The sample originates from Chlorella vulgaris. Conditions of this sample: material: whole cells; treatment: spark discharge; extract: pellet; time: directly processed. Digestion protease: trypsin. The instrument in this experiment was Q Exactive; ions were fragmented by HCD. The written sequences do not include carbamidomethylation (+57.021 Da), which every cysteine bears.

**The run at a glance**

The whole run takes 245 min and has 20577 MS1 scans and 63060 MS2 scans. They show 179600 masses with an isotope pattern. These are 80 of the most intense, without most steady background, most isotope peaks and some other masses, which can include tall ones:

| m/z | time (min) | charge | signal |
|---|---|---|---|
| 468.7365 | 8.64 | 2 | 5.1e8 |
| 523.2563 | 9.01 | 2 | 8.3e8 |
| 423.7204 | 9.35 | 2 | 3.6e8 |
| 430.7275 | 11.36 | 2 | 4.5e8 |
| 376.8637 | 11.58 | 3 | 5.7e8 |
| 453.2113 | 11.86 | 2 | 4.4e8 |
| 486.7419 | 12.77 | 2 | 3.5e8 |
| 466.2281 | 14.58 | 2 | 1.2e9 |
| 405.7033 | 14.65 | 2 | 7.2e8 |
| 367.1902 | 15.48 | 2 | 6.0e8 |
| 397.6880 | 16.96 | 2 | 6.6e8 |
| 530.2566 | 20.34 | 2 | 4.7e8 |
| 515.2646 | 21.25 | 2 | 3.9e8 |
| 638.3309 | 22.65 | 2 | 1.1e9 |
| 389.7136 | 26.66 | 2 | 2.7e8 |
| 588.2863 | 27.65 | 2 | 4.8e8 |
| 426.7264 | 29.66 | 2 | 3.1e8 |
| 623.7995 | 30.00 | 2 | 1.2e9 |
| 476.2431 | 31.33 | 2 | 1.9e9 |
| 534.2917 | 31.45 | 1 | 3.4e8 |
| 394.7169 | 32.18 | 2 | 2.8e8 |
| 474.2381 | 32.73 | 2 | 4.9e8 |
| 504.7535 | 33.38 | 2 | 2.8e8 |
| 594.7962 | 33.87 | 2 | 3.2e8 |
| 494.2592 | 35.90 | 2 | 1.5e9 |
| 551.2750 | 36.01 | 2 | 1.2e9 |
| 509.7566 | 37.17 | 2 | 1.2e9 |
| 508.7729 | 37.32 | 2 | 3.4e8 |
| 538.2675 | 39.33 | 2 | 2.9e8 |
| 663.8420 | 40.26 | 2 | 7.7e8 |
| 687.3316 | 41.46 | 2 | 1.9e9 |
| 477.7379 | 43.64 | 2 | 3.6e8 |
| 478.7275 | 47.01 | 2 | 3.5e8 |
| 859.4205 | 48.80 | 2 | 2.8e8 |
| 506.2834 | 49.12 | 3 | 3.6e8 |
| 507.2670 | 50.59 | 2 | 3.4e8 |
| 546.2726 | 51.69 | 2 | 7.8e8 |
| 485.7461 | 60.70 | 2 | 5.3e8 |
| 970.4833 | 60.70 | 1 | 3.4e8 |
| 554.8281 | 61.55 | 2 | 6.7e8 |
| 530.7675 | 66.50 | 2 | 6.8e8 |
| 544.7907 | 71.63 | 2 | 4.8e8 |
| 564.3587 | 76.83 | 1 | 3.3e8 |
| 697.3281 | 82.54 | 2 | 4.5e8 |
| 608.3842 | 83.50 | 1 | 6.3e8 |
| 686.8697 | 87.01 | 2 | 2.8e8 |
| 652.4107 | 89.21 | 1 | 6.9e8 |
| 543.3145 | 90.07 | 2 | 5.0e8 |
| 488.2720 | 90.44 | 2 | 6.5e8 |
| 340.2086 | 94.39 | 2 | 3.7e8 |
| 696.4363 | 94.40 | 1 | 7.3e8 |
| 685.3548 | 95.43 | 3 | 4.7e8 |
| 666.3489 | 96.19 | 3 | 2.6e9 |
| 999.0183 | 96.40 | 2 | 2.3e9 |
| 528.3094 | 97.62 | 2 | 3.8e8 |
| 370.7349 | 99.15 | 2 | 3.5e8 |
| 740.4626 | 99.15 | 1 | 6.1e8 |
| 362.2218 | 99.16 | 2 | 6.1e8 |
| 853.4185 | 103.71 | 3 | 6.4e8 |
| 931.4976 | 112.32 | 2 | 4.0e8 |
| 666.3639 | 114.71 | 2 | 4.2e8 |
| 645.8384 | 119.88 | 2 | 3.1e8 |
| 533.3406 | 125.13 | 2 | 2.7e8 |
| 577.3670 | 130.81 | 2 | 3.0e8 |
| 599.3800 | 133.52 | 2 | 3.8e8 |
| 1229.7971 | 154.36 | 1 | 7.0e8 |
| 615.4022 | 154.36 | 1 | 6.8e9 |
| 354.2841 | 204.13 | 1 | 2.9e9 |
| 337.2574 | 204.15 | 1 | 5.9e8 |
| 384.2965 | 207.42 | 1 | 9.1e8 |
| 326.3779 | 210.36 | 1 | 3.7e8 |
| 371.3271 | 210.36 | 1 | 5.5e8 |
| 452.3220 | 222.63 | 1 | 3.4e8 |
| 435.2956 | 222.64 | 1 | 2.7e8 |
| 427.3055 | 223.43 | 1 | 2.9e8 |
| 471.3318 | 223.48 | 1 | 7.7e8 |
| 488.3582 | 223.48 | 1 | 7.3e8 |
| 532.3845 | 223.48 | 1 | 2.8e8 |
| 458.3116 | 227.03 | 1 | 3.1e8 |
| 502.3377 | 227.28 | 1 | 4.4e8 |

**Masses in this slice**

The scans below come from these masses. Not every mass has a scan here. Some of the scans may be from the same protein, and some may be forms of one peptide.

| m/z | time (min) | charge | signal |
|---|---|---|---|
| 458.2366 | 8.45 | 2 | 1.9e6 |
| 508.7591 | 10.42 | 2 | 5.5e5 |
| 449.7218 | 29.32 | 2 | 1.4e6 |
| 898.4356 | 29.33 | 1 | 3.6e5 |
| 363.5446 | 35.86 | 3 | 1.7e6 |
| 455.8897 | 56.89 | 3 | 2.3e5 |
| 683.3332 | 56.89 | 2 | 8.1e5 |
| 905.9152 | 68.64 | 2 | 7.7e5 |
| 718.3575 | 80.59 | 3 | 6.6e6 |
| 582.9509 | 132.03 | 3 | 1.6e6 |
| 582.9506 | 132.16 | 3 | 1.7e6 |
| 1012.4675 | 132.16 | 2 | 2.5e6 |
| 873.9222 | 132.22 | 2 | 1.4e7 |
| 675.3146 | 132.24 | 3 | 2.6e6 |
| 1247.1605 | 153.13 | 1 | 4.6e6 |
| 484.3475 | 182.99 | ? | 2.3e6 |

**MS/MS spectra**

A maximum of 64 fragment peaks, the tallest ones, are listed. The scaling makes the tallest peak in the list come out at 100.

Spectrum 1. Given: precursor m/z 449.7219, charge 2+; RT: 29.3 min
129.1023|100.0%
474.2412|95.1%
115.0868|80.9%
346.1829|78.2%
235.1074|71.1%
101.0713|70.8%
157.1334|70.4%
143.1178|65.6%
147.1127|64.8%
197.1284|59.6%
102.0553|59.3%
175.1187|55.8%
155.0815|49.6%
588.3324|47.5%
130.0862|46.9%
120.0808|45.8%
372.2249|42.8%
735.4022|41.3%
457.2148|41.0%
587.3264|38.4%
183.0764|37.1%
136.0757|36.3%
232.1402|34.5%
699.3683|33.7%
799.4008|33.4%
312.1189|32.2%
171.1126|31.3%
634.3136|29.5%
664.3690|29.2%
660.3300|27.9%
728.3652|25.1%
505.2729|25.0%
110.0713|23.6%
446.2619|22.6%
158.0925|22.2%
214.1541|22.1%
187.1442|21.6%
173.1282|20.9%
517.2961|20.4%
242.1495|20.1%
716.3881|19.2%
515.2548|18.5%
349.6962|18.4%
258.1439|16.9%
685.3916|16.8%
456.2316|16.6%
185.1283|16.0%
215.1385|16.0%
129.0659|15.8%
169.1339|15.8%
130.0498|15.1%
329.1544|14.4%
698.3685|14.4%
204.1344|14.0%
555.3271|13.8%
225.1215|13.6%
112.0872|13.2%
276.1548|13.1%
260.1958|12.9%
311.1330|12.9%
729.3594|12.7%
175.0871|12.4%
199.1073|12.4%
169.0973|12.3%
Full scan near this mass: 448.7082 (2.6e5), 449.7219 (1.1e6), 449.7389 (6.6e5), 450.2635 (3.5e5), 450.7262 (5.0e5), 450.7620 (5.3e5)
Peak assignments: 101.0713 (Imm-Q), 102.0553 (Imm-E), 112.0872 (Imm-R-NH3), 155.0815 (a2), 158.0925 (y1-NH3), 175.1187 (y1), 183.0764 (b2), 232.1402 (y2), 312.1189 (b3), 329.1544 (y3-NH3), 346.1829 (y3), 456.2316 (y4-H2O), 457.2148 (y4-NH3), 474.2412 (y4), 587.3264 (y5)
Peptide call: (-17.03)-QAELQNGR (99%)
Source protein: Chlorophyll a-b binding protein, chloroplastic (D9Q98_005970, A0A9D4TWM0)

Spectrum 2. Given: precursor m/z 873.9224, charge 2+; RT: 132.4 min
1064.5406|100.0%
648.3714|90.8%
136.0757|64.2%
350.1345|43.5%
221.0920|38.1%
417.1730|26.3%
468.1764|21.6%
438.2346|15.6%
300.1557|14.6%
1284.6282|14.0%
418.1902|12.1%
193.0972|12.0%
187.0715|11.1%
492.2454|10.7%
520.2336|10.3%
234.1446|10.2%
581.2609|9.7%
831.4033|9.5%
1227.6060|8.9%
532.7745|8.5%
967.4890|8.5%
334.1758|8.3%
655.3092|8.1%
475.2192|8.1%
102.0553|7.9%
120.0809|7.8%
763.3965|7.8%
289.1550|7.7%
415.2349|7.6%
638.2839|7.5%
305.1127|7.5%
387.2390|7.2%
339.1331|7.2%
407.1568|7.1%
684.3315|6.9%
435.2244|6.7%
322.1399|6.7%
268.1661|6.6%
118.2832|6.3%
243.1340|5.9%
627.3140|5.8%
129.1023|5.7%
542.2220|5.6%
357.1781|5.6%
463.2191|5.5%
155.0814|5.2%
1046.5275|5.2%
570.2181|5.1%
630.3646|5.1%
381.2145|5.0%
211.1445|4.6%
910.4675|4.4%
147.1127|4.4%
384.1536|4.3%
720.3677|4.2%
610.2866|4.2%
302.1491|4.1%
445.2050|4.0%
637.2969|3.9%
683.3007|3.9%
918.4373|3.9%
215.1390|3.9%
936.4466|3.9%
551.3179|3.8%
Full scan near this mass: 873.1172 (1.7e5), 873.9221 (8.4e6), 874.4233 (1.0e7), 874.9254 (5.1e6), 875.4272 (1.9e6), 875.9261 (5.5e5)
Peak assignments: 102.0553 (Imm-E), 120.0809 (Imm-F), 129.1023 (y1-H2O), 136.0757 (Imm-Y), 147.1127 (y1), 155.0814 (internal PG), 187.0715 (internal GE), 193.0972 (a2), 211.1445 (internal PL), 215.1390 (internal EL-CO), 221.0920 (b2), 234.1446 (y2), 243.1340 (internal EL), 268.1661 (internal PLG), 300.1557 (internal GEL), 302.1491 (internal PGF), 322.1399 (a3), 334.1758 (internal LGY), 350.1345 (b3), 357.1781 (internal GELG), 381.2145 (y3), 415.2349 (internal PLGF), 435.2244 (a4), 438.2346 (y4), 445.2050 (b4-H2O), 463.2191 (b4), 532.7745 (y10²⁺), 551.3179 (y5), 627.3140 (internal PGFDPL), 630.3646 (y6-H2O), 648.3714 (y6), 655.3092 (a6), 683.3007 (b6), 763.3965 (y7), 910.4675 (y8), 967.4890 (y9), 1046.5275 (y10-H2O), 1064.5406 (y10), 1227.6060 (y11), 1284.6282 (y12)
Peptide call: YGELGYPGFDPLGFSK (99%)
Source protein: Chlorophyll a-b binding protein, chloroplastic (D9Q98_005970, A0A9D4TWM0)

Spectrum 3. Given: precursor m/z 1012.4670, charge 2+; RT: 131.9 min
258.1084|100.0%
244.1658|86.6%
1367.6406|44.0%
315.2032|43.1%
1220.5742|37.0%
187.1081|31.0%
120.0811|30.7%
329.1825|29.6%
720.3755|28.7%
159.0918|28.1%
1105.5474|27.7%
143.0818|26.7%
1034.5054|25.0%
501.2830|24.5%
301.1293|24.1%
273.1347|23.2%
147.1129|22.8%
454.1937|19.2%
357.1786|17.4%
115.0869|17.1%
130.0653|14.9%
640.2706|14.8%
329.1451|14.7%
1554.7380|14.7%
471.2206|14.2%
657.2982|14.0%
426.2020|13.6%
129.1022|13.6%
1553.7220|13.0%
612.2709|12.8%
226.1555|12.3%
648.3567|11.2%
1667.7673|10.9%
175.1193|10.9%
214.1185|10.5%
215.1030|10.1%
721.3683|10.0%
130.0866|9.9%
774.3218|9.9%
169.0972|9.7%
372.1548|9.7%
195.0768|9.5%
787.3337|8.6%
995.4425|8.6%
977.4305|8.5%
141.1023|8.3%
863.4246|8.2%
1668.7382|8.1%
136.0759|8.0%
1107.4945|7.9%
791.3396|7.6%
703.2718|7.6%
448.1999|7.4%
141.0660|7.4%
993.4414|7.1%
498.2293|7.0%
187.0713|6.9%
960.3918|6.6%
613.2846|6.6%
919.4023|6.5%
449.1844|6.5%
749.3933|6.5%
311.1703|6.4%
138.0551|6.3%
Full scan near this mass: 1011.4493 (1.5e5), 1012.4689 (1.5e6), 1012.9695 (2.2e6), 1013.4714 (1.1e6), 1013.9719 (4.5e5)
Peak assignments: 115.0869 (a2), 120.0811 (Imm-F), 129.1022 (y1-H2O), 130.0866 (y1-NH3), 141.1023 (internal AP-CO), 143.0818 (b2), 147.1129 (y1), 159.0918 (Imm-W), 169.0972 (internal AP), 187.0713 (internal AD), 187.1081 (internal DV-CO), 214.1185 (internal VN), 215.1030 (internal DV), 226.1555 (y2-H2O), 244.1658 (y2), 258.1084 (b3), 273.1347 (internal NW-CO), 301.1293 (internal NW), 315.2032 (y3), 329.1451 (internal DVN), 329.1825 (a4), 357.1786 (b4), 448.1999 (internal NWF), 449.1844 (internal WFD), 454.1937 (b5-NH3), 471.2206 (b5), 501.2830 (y4), 640.2706 (b6-NH3), 648.3567 (y5), 657.2982 (b6), 749.3933 (y6), 787.3337 (b7-NH3), 919.4023 (b8), 1034.5054 (y9), 1105.5474 (y10), 1220.5742 (y11), 1367.6406 (y12), 1553.7220 (y13), 1554.7380 (y13 iso1), 1667.7673 (y14)
Peptide call: AADVNWFDAGNNTFWAPK (99%)
Source protein: Chlorophyll a-b binding protein, chloroplastic (D9Q98_005970, A0A9D4TWM0)

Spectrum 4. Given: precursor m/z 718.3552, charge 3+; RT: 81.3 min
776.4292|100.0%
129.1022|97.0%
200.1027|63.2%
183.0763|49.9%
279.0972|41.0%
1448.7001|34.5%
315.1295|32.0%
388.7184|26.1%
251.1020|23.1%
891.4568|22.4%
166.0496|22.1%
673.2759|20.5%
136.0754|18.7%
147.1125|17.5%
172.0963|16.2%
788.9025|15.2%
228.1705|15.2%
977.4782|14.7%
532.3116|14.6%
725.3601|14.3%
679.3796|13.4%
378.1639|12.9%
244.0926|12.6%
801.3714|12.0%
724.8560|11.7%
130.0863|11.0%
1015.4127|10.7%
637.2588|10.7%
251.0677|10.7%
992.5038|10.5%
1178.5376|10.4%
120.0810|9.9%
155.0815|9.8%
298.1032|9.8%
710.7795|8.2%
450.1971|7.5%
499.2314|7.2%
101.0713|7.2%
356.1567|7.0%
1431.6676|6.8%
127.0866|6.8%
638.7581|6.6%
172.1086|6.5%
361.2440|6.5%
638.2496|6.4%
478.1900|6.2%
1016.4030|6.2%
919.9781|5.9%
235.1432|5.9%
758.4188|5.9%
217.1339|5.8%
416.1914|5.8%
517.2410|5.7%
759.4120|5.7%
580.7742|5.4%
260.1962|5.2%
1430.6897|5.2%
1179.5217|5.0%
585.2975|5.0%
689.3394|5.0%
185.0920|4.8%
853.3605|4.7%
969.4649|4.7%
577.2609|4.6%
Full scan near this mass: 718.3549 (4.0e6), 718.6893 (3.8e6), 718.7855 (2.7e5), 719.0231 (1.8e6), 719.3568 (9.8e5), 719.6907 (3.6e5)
Peak assignments: 101.0713 (Imm-Q), 120.0810 (Imm-F), 127.0866 (internal PG-CO), 129.1022 (y1-H2O), 130.0863 (y1-NH3), 136.0754 (Imm-Y), 147.1125 (y1), 155.0815 (internal PG), 172.1086 (a2), 183.0763 (b2-NH3), 200.1027 (b2), 228.1705 (internal VK), 244.0926 (internal QD), 251.1020 (internal DY-CO), 260.1962 (y2), 279.0972 (internal DY), 298.1032 (b3-NH3), 315.1295 (b3), 356.1567 (internal PGSN), 361.2440 (y3), 378.1639 (internal DYV), 388.7184 (y7²⁺), 416.1914 (internal PFGN), 450.1971 (a4), 478.1900 (b4), 517.2410 (internal PFGNT), 532.3116 (y5), 577.2609 (b5), 679.3796 (y6), 724.8560 (y14²⁺), 725.3601 (y14²⁺ iso1), 758.4188 (y7-H2O), 776.4292 (y7), 788.9025 (y15²⁺), 891.4568 (y8), 977.4782 (y18²⁺), 992.5038 (y9), 1430.6897 (y14-H2O), 1431.6676 (y14-NH3), 1448.7001 (y14)
Peptide call: AQDYVKPGSNTTDPFGNTIK (99%)
Source protein: Chlorophyll a-b binding protein, chloroplastic (D9Q98_005970, A0A9D4TWM0)

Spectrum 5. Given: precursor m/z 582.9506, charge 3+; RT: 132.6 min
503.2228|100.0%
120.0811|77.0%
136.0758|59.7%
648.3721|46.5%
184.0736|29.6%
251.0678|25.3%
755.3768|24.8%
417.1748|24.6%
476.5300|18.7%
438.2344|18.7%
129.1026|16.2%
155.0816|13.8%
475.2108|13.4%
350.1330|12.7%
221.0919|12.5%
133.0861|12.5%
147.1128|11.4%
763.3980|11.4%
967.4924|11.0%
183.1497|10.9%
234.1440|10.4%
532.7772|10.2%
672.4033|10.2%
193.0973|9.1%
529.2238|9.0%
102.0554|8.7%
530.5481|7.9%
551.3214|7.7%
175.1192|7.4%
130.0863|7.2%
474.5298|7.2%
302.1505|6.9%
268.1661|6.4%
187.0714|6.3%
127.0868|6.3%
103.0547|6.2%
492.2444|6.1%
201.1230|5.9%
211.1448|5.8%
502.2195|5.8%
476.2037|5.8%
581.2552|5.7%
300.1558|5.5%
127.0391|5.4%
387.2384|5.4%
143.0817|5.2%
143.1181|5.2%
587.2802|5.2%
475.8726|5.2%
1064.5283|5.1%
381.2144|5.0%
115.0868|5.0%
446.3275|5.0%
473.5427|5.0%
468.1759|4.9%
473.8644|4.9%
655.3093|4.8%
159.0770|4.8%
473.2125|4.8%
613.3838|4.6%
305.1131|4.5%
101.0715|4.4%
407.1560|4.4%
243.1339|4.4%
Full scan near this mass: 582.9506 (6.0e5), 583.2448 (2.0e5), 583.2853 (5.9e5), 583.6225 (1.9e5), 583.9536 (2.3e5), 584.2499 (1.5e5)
Same neutral mass as scan 2, in a different charge state and at about the same time. The peaks in common include scan 2's y3, y4, y5, y6, y7, y9, y10 and y10²⁺.
Peak assignments: 102.0554 (Imm-E), 120.0811 (Imm-F), 127.0868 (internal PG-CO), 129.1026 (y1-H2O), 130.0863 (y1-NH3), 136.0758 (Imm-Y), 147.1128 (y1), 155.0816 (internal PG), 159.0770 (internal GE-CO), 183.1497 (internal PL-CO), 187.0714 (internal GE), 193.0973 (a2), 211.1448 (internal PL), 221.0919 (b2), 234.1440 (y2), 243.1339 (internal EL), 268.1661 (internal PLG), 300.1558 (internal GEL), 302.1505 (internal PGF), 350.1330 (b3), 381.2144 (y3), 417.1748 (internal PGFD), 438.2344 (y4), 532.7772 (y10²⁺), 551.3214 (y5), 648.3721 (y6), 755.3768 (y14-NH3²⁺), 763.3980 (y7), 967.4924 (y9), 1064.5283 (y10)
Peptide call: YGELGYPGFDPLGFSK (99%)
Source protein: Chlorophyll a-b binding protein, chloroplastic (D9Q98_005970, A0A9D4TWM0)

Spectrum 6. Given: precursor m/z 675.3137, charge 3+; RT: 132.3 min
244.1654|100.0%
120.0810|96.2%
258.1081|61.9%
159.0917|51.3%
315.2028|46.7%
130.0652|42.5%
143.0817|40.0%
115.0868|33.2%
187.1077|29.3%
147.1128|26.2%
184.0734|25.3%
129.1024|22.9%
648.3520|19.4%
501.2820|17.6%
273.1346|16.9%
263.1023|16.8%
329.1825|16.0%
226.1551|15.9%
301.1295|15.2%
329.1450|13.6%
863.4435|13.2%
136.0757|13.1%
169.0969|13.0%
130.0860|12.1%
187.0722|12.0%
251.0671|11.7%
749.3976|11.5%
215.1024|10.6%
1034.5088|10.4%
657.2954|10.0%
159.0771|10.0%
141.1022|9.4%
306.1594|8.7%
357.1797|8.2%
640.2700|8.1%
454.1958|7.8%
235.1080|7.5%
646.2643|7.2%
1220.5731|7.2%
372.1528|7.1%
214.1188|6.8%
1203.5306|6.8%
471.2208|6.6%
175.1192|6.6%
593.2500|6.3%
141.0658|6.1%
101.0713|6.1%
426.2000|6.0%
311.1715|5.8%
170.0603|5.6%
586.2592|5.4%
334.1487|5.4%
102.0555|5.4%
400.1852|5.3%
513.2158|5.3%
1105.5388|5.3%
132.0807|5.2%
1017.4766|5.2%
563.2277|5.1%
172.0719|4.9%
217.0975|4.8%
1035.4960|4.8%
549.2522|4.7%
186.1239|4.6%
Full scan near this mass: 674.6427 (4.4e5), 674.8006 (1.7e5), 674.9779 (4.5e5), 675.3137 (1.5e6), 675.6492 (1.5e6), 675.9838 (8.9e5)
Same neutral mass as scan 3, at another charge and at about the same time. Recurring here: that scan's y2, y3, y4, y5, y6, y9, y10 and y11.
Peak assignments: 115.0868 (a2), 120.0810 (Imm-F), 129.1024 (y1-H2O), 130.0860 (y1-NH3), 141.1022 (internal AP-CO), 143.0817 (b2), 147.1128 (y1), 159.0771 (internal AD-CO), 159.0917 (Imm-W), 169.0969 (internal AP), 172.0719 (internal GN), 186.1239 (internal VN-CO), 187.0722 (internal AD), 187.1077 (internal DV-CO), 214.1188 (internal VN), 215.1024 (internal DV), 226.1551 (y2-H2O), 235.1080 (internal FD-CO), 244.1654 (y2), 258.1081 (b3), 263.1023 (internal FD), 273.1346 (internal NW-CO), 301.1295 (internal NW), 315.2028 (y3), 329.1450 (internal DVN), 329.1825 (a4), 357.1797 (b4), 400.1852 (internal ADVN), 454.1958 (b5-NH3), 471.2208 (b5), 501.2820 (y4), 563.2277 (internal NWFD), 640.2700 (b6-NH3), 648.3520 (y5), 657.2954 (b6), 749.3976 (y6), 863.4435 (y7), 1017.4766 (y9-NH3), 1034.5088 (y9), 1105.5388 (y10), 1203.5306 (y11-NH3), 1220.5731 (y11)
Peptide call: AADVNWFDAGNNTFWAPK (99%)
Source protein: Chlorophyll a-b binding protein, chloroplastic (D9Q98_005970, A0A9D4TWM0)

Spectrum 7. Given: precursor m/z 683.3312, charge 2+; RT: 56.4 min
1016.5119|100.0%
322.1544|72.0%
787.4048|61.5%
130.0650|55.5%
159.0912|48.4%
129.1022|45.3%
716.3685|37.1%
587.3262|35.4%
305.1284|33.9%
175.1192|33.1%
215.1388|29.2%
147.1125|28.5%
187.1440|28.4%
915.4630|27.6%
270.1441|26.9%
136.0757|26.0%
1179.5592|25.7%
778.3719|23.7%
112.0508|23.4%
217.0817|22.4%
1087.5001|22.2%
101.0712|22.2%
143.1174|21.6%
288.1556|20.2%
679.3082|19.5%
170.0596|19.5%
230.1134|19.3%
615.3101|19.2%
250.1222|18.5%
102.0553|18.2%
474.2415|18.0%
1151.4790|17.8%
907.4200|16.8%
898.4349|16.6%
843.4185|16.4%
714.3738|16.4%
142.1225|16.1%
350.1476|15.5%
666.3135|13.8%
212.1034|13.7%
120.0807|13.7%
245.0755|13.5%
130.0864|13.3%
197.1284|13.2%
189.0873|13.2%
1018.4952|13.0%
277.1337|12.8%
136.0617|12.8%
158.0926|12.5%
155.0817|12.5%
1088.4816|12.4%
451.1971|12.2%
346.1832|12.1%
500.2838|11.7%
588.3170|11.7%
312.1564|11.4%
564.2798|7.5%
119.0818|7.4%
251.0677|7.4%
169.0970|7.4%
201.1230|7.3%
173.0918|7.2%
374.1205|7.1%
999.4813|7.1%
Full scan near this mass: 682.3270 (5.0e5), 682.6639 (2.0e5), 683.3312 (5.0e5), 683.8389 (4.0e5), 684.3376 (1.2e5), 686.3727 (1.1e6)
Compared with scan 1, the neutral mass is about 467.22 Da heavier. The peaks in common include that scan's y1, y3, y4 and y5.
Peak assignments: 101.0712 (Imm-Q), 102.0553 (Imm-E), 136.0757 (Imm-Y), 158.0926 (y1-NH3), 159.0912 (Imm-W), 175.1192 (y1), 322.1544 (a2), 346.1832 (y3), 350.1476 (b2), 451.1971 (b3), 474.2415 (y4), 587.3262 (y5), 716.3685 (y6), 787.4048 (y7), 898.4349 (y8-NH3), 915.4630 (y8), 999.4813 (y9-NH3), 1016.5119 (y9)
Peptide call: WYTQAELQNGR (99%)
Source protein: Chlorophyll a-b binding protein, chloroplastic (D9Q98_005970, A0A9D4TWM0)

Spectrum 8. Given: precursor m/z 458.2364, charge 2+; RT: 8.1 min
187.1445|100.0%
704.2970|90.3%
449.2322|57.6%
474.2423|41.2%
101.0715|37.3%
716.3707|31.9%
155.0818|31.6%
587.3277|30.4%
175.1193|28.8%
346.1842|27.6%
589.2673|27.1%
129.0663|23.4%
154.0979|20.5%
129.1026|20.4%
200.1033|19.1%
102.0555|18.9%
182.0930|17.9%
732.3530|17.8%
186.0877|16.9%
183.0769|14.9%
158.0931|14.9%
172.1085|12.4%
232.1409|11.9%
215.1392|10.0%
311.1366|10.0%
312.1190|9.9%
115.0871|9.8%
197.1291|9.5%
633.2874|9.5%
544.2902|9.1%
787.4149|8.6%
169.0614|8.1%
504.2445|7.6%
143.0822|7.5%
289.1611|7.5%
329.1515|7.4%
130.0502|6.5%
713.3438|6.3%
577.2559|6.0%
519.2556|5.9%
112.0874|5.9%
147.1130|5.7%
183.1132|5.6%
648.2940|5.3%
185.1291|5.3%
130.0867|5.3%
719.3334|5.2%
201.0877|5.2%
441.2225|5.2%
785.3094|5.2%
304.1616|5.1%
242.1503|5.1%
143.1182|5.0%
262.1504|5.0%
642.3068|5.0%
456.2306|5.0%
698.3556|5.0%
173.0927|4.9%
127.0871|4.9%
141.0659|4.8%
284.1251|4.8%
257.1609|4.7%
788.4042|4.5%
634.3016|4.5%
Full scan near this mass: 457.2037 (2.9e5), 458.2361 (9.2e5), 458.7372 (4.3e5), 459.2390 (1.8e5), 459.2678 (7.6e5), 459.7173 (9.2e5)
Relative to scan 1, the neutral mass is about 17.03 Da heavier. Shared peaks include that scan's y1, y2, y3, y4 and y5. Shifted by that mass: scan 1's b2 to 200.1033.
Peak assignments: 101.0715 (a1), 102.0555 (Imm-E), 112.0874 (Imm-R-NH3), 158.0931 (y1-NH3), 172.1085 (a2), 175.1193 (y1), 182.0930 (b2-H2O), 183.0769 (b2-NH3), 200.1033 (b2), 232.1409 (y2), 311.1366 (b3-H2O), 312.1190 (b3-NH3), 346.1842 (y3), 449.2322 (prec-H2O²⁺), 456.2306 (y4-H2O), 474.2423 (y4), 587.3277 (y5), 698.3556 (y6-H2O), 716.3707 (y6), 787.4149 (y7)
Peptide call: QAELQNGR (99%)
Source protein: Chlorophyll a-b binding protein, chloroplastic (D9Q98_005970, A0A9D4TWM0)

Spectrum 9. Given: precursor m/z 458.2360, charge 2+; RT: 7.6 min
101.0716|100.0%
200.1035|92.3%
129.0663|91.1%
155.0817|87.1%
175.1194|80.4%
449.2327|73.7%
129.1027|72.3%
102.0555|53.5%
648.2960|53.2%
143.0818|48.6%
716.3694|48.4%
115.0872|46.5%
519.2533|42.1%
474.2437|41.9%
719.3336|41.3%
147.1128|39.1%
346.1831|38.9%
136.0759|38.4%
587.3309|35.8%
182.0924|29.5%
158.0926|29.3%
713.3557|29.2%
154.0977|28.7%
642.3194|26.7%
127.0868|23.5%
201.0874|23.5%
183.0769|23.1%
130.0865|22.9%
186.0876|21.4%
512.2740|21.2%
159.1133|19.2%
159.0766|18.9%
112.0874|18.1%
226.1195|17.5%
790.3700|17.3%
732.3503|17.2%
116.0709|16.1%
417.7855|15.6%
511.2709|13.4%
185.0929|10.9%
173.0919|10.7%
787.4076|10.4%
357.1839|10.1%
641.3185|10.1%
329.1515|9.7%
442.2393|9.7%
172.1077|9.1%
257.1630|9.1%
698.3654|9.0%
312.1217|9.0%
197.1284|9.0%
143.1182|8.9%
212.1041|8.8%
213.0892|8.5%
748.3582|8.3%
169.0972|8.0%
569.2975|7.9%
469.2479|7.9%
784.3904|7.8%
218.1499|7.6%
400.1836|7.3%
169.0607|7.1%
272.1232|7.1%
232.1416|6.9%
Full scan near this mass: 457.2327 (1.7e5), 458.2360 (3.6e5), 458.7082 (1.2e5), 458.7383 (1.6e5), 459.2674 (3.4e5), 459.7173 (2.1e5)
Same precursor as scan 8. Recurring here: that scan's b2, y1, y2, y3, y4, y5, y6 and y7.
Peak assignments: 101.0716 (a1), 102.0555 (Imm-E), 112.0874 (Imm-R-NH3), 158.0926 (y1-NH3), 172.1077 (a2), 175.1194 (y1), 182.0924 (b2-H2O), 183.0769 (b2-NH3), 200.1035 (b2), 232.1416 (y2), 312.1217 (b3-NH3), 346.1831 (y3), 449.2327 (prec-H2O²⁺), 474.2437 (y4), 587.3309 (y5), 698.3654 (y6-H2O), 716.3694 (y6), 787.4076 (y7)
Peptide call: QAELQNGR (99%)
Source protein: Chlorophyll a-b binding protein, chloroplastic (D9Q98_005970, A0A9D4TWM0)

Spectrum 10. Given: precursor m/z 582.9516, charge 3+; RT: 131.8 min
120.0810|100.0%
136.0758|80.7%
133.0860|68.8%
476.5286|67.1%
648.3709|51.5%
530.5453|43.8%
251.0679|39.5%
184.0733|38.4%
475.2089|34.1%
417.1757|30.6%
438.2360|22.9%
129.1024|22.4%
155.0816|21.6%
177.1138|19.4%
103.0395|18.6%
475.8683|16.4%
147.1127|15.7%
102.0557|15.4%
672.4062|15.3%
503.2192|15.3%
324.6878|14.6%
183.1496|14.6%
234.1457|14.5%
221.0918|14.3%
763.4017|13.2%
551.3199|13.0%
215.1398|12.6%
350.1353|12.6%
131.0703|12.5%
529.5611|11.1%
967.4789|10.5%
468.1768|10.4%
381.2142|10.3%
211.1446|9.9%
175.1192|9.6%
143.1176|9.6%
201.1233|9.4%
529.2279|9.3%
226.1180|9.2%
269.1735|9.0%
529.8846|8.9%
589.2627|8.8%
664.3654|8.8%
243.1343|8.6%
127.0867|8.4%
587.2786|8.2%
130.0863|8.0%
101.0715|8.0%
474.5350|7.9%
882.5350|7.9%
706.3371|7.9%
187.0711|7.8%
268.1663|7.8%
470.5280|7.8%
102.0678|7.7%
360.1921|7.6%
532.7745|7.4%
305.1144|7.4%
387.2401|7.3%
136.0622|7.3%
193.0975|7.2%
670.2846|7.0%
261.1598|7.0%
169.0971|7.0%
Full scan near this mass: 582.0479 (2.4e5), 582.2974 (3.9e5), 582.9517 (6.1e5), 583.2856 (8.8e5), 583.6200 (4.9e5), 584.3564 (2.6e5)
Same neutral mass as scan 2, in a different charge state. Shared peaks include scan 2's y2, y3, y4, y5, y6, y7, y9 and y10²⁺.
Peak assignments: 102.0557 (Imm-E), 120.0810 (Imm-F), 129.1024 (y1-H2O), 130.0863 (y1-NH3), 136.0758 (Imm-Y), 147.1127 (y1), 193.0975 (a2), 221.0918 (b2), 234.1457 (y2), 268.1663 (internal PLG), 324.6878 (y6²⁺), 350.1353 (b3), 381.2142 (y3), 417.1757 (internal PGFD), 438.2360 (y4), 532.7745 (y10²⁺), 551.3199 (y5), 648.3709 (y6), 763.4017 (y7), 967.4789 (y9)
Peptide call: YGELGYPGFDPLGFSK (99%)
Source protein: Chlorophyll a-b binding protein, chloroplastic (D9Q98_005970, A0A9D4TWM0)

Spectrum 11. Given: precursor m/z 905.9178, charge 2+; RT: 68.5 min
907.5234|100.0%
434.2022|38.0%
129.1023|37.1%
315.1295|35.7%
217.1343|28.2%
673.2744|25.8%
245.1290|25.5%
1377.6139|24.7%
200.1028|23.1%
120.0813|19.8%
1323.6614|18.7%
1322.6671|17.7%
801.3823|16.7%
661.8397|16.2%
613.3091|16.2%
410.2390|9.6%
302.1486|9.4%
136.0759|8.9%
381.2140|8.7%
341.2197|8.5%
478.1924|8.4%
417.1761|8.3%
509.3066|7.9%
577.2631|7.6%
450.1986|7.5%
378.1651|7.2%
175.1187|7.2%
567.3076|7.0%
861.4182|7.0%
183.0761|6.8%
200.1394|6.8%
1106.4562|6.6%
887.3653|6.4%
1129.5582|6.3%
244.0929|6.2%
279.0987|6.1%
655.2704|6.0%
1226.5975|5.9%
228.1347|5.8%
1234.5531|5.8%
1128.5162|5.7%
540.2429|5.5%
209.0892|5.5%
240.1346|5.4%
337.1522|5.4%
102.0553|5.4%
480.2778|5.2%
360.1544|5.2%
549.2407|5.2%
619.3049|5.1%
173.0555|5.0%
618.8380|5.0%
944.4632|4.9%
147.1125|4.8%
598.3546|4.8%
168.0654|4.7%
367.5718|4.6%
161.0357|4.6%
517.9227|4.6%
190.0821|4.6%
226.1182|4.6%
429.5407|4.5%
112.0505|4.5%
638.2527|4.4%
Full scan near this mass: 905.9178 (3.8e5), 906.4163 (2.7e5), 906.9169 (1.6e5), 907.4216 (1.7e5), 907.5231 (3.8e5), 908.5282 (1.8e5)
Relative to scan 4, the neutral mass is about 342.22 Da lighter. Recurring here: that scan's b2, b3, b4 and b5. Shifted by that mass: scan 4's y5 to 190.0821 (y2 here), y6 to 337.1522 (y3 here), y7 to 434.2022 (y4 here), y8 to 549.2407 (y5 here), y14 to 1106.4562 (y11 here).
Peak assignments: 120.0813 (Imm-F), 136.0759 (Imm-Y), 173.0555 (y2-NH3), 183.0761 (b2-NH3), 190.0821 (y2), 200.1028 (b2), 302.1486 (internal PFG), 315.1295 (b3), 337.1522 (y3), 360.1544 (internal DPF), 378.1651 (internal DYV), 417.1761 (y4-NH3), 434.2022 (y4), 450.1986 (a4), 478.1924 (b4), 549.2407 (y5), 577.2631 (b5), 1106.4562 (y11), 1234.5531 (y12), 1377.6139 (b13)
Peptide call: AQDYVKPGSNTTDPFGN (99%)
Source protein: Chlorophyll a-b binding protein, chloroplastic (D9Q98_005970, A0A9D4TWM0)

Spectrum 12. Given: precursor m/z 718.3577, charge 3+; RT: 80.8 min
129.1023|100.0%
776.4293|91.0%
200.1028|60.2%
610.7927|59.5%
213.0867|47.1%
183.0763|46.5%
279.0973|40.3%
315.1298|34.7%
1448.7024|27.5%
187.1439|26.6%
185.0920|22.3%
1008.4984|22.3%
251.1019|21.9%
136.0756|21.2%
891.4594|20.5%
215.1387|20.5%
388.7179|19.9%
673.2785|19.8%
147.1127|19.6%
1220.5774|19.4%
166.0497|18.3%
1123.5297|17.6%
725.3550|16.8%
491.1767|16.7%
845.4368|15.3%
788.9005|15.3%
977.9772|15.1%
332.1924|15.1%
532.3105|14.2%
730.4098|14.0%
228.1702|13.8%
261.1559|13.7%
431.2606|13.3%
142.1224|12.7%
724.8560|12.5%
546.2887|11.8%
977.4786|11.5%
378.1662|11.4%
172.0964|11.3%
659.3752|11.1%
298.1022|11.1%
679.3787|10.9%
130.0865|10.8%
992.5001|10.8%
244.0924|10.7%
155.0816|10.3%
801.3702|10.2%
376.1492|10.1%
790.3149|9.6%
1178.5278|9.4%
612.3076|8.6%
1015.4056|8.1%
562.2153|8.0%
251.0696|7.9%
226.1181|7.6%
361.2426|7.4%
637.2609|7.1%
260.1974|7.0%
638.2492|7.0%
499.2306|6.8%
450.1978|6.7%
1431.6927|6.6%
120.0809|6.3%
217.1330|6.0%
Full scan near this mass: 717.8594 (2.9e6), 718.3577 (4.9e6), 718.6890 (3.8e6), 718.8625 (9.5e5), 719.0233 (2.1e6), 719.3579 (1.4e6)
Same precursor as scan 4. Recurring here: that scan's y7, y7²⁺, y8, y9, y14, y14²⁺, y15²⁺ and y18²⁺.
Peak assignments: 120.0809 (Imm-F), 129.1023 (y1-H2O), 130.0865 (y1-NH3), 136.0756 (Imm-Y), 147.1127 (y1), 183.0763 (b2-NH3), 200.1028 (b2), 260.1974 (y2), 298.1022 (b3-NH3), 315.1298 (b3), 361.2426 (y3), 378.1662 (internal DYV), 388.7179 (y7²⁺), 532.3105 (y5), 679.3787 (y6), 724.8560 (y14²⁺), 725.3550 (y14²⁺ iso1), 776.4293 (y7), 788.9005 (y15²⁺), 891.4594 (y8), 977.4786 (y18²⁺), 977.9772 (y18²⁺ iso1), 992.5001 (y9), 1448.7024 (y14)
Peptide call: AQDYVKPGSNTTDPFGNTIK (99%)
Source protein: Chlorophyll a-b binding protein, chloroplastic (D9Q98_005970, A0A9D4TWM0)

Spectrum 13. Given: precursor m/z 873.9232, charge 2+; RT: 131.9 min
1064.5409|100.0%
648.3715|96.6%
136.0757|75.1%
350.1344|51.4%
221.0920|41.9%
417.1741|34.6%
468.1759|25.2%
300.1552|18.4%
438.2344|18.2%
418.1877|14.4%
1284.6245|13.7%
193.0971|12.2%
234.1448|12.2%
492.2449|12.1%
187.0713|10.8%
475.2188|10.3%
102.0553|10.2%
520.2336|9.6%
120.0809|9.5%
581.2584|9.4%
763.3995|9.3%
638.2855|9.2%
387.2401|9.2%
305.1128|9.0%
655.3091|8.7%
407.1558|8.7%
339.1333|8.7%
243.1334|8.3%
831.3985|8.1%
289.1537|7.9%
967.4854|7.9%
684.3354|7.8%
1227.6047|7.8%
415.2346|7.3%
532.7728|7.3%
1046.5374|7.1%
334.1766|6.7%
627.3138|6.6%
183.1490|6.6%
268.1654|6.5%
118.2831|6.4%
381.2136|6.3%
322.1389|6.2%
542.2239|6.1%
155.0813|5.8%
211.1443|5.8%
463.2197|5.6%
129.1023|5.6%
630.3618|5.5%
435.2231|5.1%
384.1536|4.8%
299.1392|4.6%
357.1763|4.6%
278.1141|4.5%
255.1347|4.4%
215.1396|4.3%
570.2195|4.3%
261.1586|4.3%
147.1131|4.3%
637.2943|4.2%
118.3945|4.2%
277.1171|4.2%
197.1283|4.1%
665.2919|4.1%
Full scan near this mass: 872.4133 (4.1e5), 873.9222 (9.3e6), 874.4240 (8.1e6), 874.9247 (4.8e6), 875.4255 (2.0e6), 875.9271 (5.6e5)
Same neutral mass as scan 10, in a different charge state and at about the same time. The peaks in common include that scan's y1, y2, y3, y4, y6, y7, y9 and y10²⁺.
Peak assignments: 102.0553 (Imm-E), 120.0809 (Imm-F), 129.1023 (y1-H2O), 136.0757 (Imm-Y), 147.1131 (y1), 155.0813 (internal PG), 183.1490 (internal PL-CO), 187.0713 (internal GE), 193.0971 (a2), 211.1443 (internal PL), 215.1396 (internal EL-CO), 221.0920 (b2), 234.1448 (y2), 243.1334 (internal EL), 268.1654 (internal PLG), 300.1552 (internal GEL), 322.1389 (a3), 334.1766 (internal LGY), 350.1344 (b3), 357.1763 (internal GELG), 381.2136 (y3), 415.2346 (internal PLGF), 417.1741 (internal PGFD), 435.2231 (a4), 438.2344 (y4), 463.2197 (b4), 532.7728 (y10²⁺), 627.3138 (internal PGFDPL), 630.3618 (y6-H2O), 648.3715 (y6), 665.2919 (b6-H2O), 763.3995 (y7), 967.4854 (y9), 1046.5374 (y10-H2O), 1064.5409 (y10), 1227.6047 (y11), 1284.6245 (y12)
Peptide call: YGELGYPGFDPLGFSK (99%)
Source protein: Chlorophyll a-b binding protein, chloroplastic (D9Q98_005970, A0A9D4TWM0)

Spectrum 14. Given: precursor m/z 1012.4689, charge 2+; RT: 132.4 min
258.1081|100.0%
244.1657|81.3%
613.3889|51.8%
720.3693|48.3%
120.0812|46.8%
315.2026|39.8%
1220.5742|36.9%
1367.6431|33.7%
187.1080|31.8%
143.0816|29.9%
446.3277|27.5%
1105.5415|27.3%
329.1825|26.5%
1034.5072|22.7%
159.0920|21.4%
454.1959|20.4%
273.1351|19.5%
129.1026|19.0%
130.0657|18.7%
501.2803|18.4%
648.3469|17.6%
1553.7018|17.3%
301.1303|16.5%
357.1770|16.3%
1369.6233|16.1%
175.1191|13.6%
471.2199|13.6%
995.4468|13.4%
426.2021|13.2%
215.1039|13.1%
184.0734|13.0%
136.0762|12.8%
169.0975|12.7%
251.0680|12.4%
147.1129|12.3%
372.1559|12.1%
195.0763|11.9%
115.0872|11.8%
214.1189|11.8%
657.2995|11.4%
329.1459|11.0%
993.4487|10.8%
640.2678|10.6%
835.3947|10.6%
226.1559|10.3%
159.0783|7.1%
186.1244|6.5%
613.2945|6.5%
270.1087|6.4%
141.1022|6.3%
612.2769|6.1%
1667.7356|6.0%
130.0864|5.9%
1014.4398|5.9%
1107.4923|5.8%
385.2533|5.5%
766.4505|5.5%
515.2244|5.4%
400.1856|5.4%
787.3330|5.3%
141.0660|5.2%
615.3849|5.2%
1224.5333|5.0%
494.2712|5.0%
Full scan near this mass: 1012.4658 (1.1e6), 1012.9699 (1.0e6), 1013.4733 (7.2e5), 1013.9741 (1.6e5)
Same precursor as scan 3. The peaks in common include scan 3's y2, y3, y4, y5, y9, y10, y11 and y12.
Peak assignments: 115.0872 (a2), 120.0812 (Imm-F), 129.1026 (y1-H2O), 130.0864 (y1-NH3), 141.1022 (internal AP-CO), 143.0816 (b2), 147.1129 (y1), 159.0920 (Imm-W), 169.0975 (internal AP), 186.1244 (internal VN-CO), 187.1080 (internal DV-CO), 214.1189 (internal VN), 215.1039 (internal DV), 226.1559 (y2-H2O), 244.1657 (y2), 258.1081 (b3), 273.1351 (internal NW-CO), 301.1303 (internal NW), 315.2026 (y3), 329.1459 (internal DVN), 329.1825 (a4), 357.1770 (b4), 400.1856 (internal ADVN), 454.1959 (b5-NH3), 471.2199 (b5), 501.2803 (y4), 515.2244 (internal DVNW), 640.2678 (b6-NH3), 648.3469 (y5), 657.2995 (b6), 1034.5072 (y9), 1105.5415 (y10), 1220.5742 (y11), 1367.6431 (y12)
Peptide call: AADVNWFDAGNNTFWAPK (99%)
Source protein: Chlorophyll a-b binding protein, chloroplastic (D9Q98_005970, A0A9D4TWM0)

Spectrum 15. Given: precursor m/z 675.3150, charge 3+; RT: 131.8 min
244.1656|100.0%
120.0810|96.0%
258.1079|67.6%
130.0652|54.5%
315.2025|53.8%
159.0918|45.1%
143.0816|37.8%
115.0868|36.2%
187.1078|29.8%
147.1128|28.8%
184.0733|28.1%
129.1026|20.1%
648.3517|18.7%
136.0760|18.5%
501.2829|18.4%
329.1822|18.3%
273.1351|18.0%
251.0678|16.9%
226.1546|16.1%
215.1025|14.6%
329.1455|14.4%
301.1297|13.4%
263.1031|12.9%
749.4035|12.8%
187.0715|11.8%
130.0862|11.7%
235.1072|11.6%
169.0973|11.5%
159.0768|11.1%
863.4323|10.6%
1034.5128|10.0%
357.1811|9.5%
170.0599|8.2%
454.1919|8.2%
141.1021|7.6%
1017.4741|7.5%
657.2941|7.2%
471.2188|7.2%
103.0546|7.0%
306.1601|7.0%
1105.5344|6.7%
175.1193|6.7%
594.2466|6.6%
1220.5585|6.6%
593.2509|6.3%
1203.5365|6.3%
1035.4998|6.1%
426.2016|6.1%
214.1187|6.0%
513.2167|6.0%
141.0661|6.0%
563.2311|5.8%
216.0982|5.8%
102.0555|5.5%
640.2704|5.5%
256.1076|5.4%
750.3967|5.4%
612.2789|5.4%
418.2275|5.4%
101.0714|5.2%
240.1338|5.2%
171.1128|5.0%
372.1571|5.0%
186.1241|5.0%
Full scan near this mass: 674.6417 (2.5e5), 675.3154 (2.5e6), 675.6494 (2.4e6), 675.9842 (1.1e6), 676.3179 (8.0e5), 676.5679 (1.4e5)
Same neutral mass as scan 14, at another charge. Recurring here: scan 14's y1, y2, y3, y4, y5, y9, y10 and y11.
Peak assignments: 115.0868 (a2), 120.0810 (Imm-F), 129.1026 (y1-H2O), 130.0862 (y1-NH3), 141.1021 (internal AP-CO), 143.0816 (b2), 147.1128 (y1), 159.0768 (internal AD-CO), 159.0918 (Imm-W), 169.0973 (internal AP), 186.1241 (internal VN-CO), 187.0715 (internal AD), 187.1078 (internal DV-CO), 214.1187 (internal VN), 215.1025 (internal DV), 216.0982 (internal NT), 226.1546 (y2-H2O), 235.1072 (internal FD-CO), 244.1656 (y2), 258.1079 (b3), 263.1031 (internal FD), 273.1351 (internal NW-CO), 301.1297 (internal NW), 315.2025 (y3), 329.1455 (internal DVN), 329.1822 (a4), 357.1811 (b4), 454.1919 (b5-NH3), 471.2188 (b5), 501.2829 (y4), 640.2704 (b6-NH3), 648.3517 (y5), 657.2941 (b6), 749.4035 (y6), 863.4323 (y7), 1017.4741 (y9-NH3), 1034.5128 (y9), 1105.5344 (y10), 1203.5365 (y11-NH3), 1220.5585 (y11)
Peptide call: AADVNWFDAGNNTFWAPK (99%)
Source protein: Chlorophyll a-b binding protein, chloroplastic (D9Q98_005970, A0A9D4TWM0)

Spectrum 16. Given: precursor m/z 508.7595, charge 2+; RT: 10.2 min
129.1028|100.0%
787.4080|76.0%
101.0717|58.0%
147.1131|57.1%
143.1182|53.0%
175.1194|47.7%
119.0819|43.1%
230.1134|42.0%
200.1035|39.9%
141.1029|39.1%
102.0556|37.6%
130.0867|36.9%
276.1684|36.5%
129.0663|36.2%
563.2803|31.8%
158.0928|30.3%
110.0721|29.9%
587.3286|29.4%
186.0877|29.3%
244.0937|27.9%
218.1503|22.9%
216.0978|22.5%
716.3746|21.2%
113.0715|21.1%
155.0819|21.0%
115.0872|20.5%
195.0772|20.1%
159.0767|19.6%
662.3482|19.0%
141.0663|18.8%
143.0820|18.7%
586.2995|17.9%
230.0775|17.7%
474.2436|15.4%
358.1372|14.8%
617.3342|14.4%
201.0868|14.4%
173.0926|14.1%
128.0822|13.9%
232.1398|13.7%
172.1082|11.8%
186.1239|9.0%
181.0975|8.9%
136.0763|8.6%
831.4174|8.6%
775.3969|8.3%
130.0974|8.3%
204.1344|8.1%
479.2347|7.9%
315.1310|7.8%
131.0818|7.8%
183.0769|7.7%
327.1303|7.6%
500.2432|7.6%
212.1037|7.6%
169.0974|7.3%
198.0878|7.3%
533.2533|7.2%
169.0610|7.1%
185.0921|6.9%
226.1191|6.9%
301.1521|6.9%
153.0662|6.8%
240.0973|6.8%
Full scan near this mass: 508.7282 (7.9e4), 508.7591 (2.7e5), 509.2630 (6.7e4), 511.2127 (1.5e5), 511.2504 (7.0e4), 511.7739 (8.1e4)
Against scan 8, the neutral mass is about 101.05 Da heavier. Shared peaks include that scan's y1, y2, y4, y5, y6 and y7. Shifted by that mass: scan 8's b2 to 301.1521 (b3 here).
Peak assignments: 101.0717 (Imm-Q), 102.0556 (Imm-E), 158.0928 (y1-NH3), 175.1194 (y1), 212.1037 (b2-H2O), 230.1134 (b2), 232.1398 (y2), 301.1521 (b3), 474.2436 (y4), 500.2432 (prec-NH3²⁺), 587.3286 (y5), 716.3746 (y6), 787.4080 (y7)
Peptide call: TQAELQNGR (99%)
Source protein: Chlorophyll a-b binding protein, chloroplastic (D9Q98_005970, A0A9D4TWM0)

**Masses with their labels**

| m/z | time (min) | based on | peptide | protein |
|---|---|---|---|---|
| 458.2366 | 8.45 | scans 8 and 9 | QAELQNGR | Chlorophyll a-b binding protein, chloroplastic (A0A9D4TWM0) |
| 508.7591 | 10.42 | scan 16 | TQAELQNGR | Chlorophyll a-b binding protein, chloroplastic (A0A9D4TWM0) |
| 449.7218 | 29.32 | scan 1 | (-17.03)-QAELQNGR | Chlorophyll a-b binding protein, chloroplastic (A0A9D4TWM0) |
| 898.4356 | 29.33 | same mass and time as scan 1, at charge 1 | (-17.03)-QAELQNGR | Chlorophyll a-b binding protein, chloroplastic (A0A9D4TWM0) |
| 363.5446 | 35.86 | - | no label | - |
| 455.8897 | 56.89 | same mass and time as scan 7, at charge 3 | WYTQAELQNGR | Chlorophyll a-b binding protein, chloroplastic (A0A9D4TWM0) |
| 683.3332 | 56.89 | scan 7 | WYTQAELQNGR | Chlorophyll a-b binding protein, chloroplastic (A0A9D4TWM0) |
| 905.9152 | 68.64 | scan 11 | AQDYVKPGSNTTDPFGN | Chlorophyll a-b binding protein, chloroplastic (A0A9D4TWM0) |
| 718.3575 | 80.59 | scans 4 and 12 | AQDYVKPGSNTTDPFGNTIK | Chlorophyll a-b binding protein, chloroplastic (A0A9D4TWM0) |
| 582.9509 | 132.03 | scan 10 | YGELGYPGFDPLGFSK | Chlorophyll a-b binding protein, chloroplastic (A0A9D4TWM0) |
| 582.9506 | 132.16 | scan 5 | YGELGYPGFDPLGFSK | Chlorophyll a-b binding protein, chloroplastic (A0A9D4TWM0) |
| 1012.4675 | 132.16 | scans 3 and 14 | AADVNWFDAGNNTFWAPK | Chlorophyll a-b binding protein, chloroplastic (A0A9D4TWM0) |
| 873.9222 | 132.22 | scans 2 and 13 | YGELGYPGFDPLGFSK | Chlorophyll a-b binding protein, chloroplastic (A0A9D4TWM0) |
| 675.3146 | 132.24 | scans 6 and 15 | AADVNWFDAGNNTFWAPK | Chlorophyll a-b binding protein, chloroplastic (A0A9D4TWM0) |
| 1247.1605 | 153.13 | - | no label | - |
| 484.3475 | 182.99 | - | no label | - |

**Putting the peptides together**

- Scans 1, 2, 3, 4, 5, 6, 7, 8, 9, 10, 11, 12, 13, 14, 15 and 16: 7 peptides of Chlorophyll a-b binding protein, chloroplastic (D9Q98_005970, A0A9D4TWM0). These scans cover residues 69-79, 103-120 and 139-174 of its 247 residues.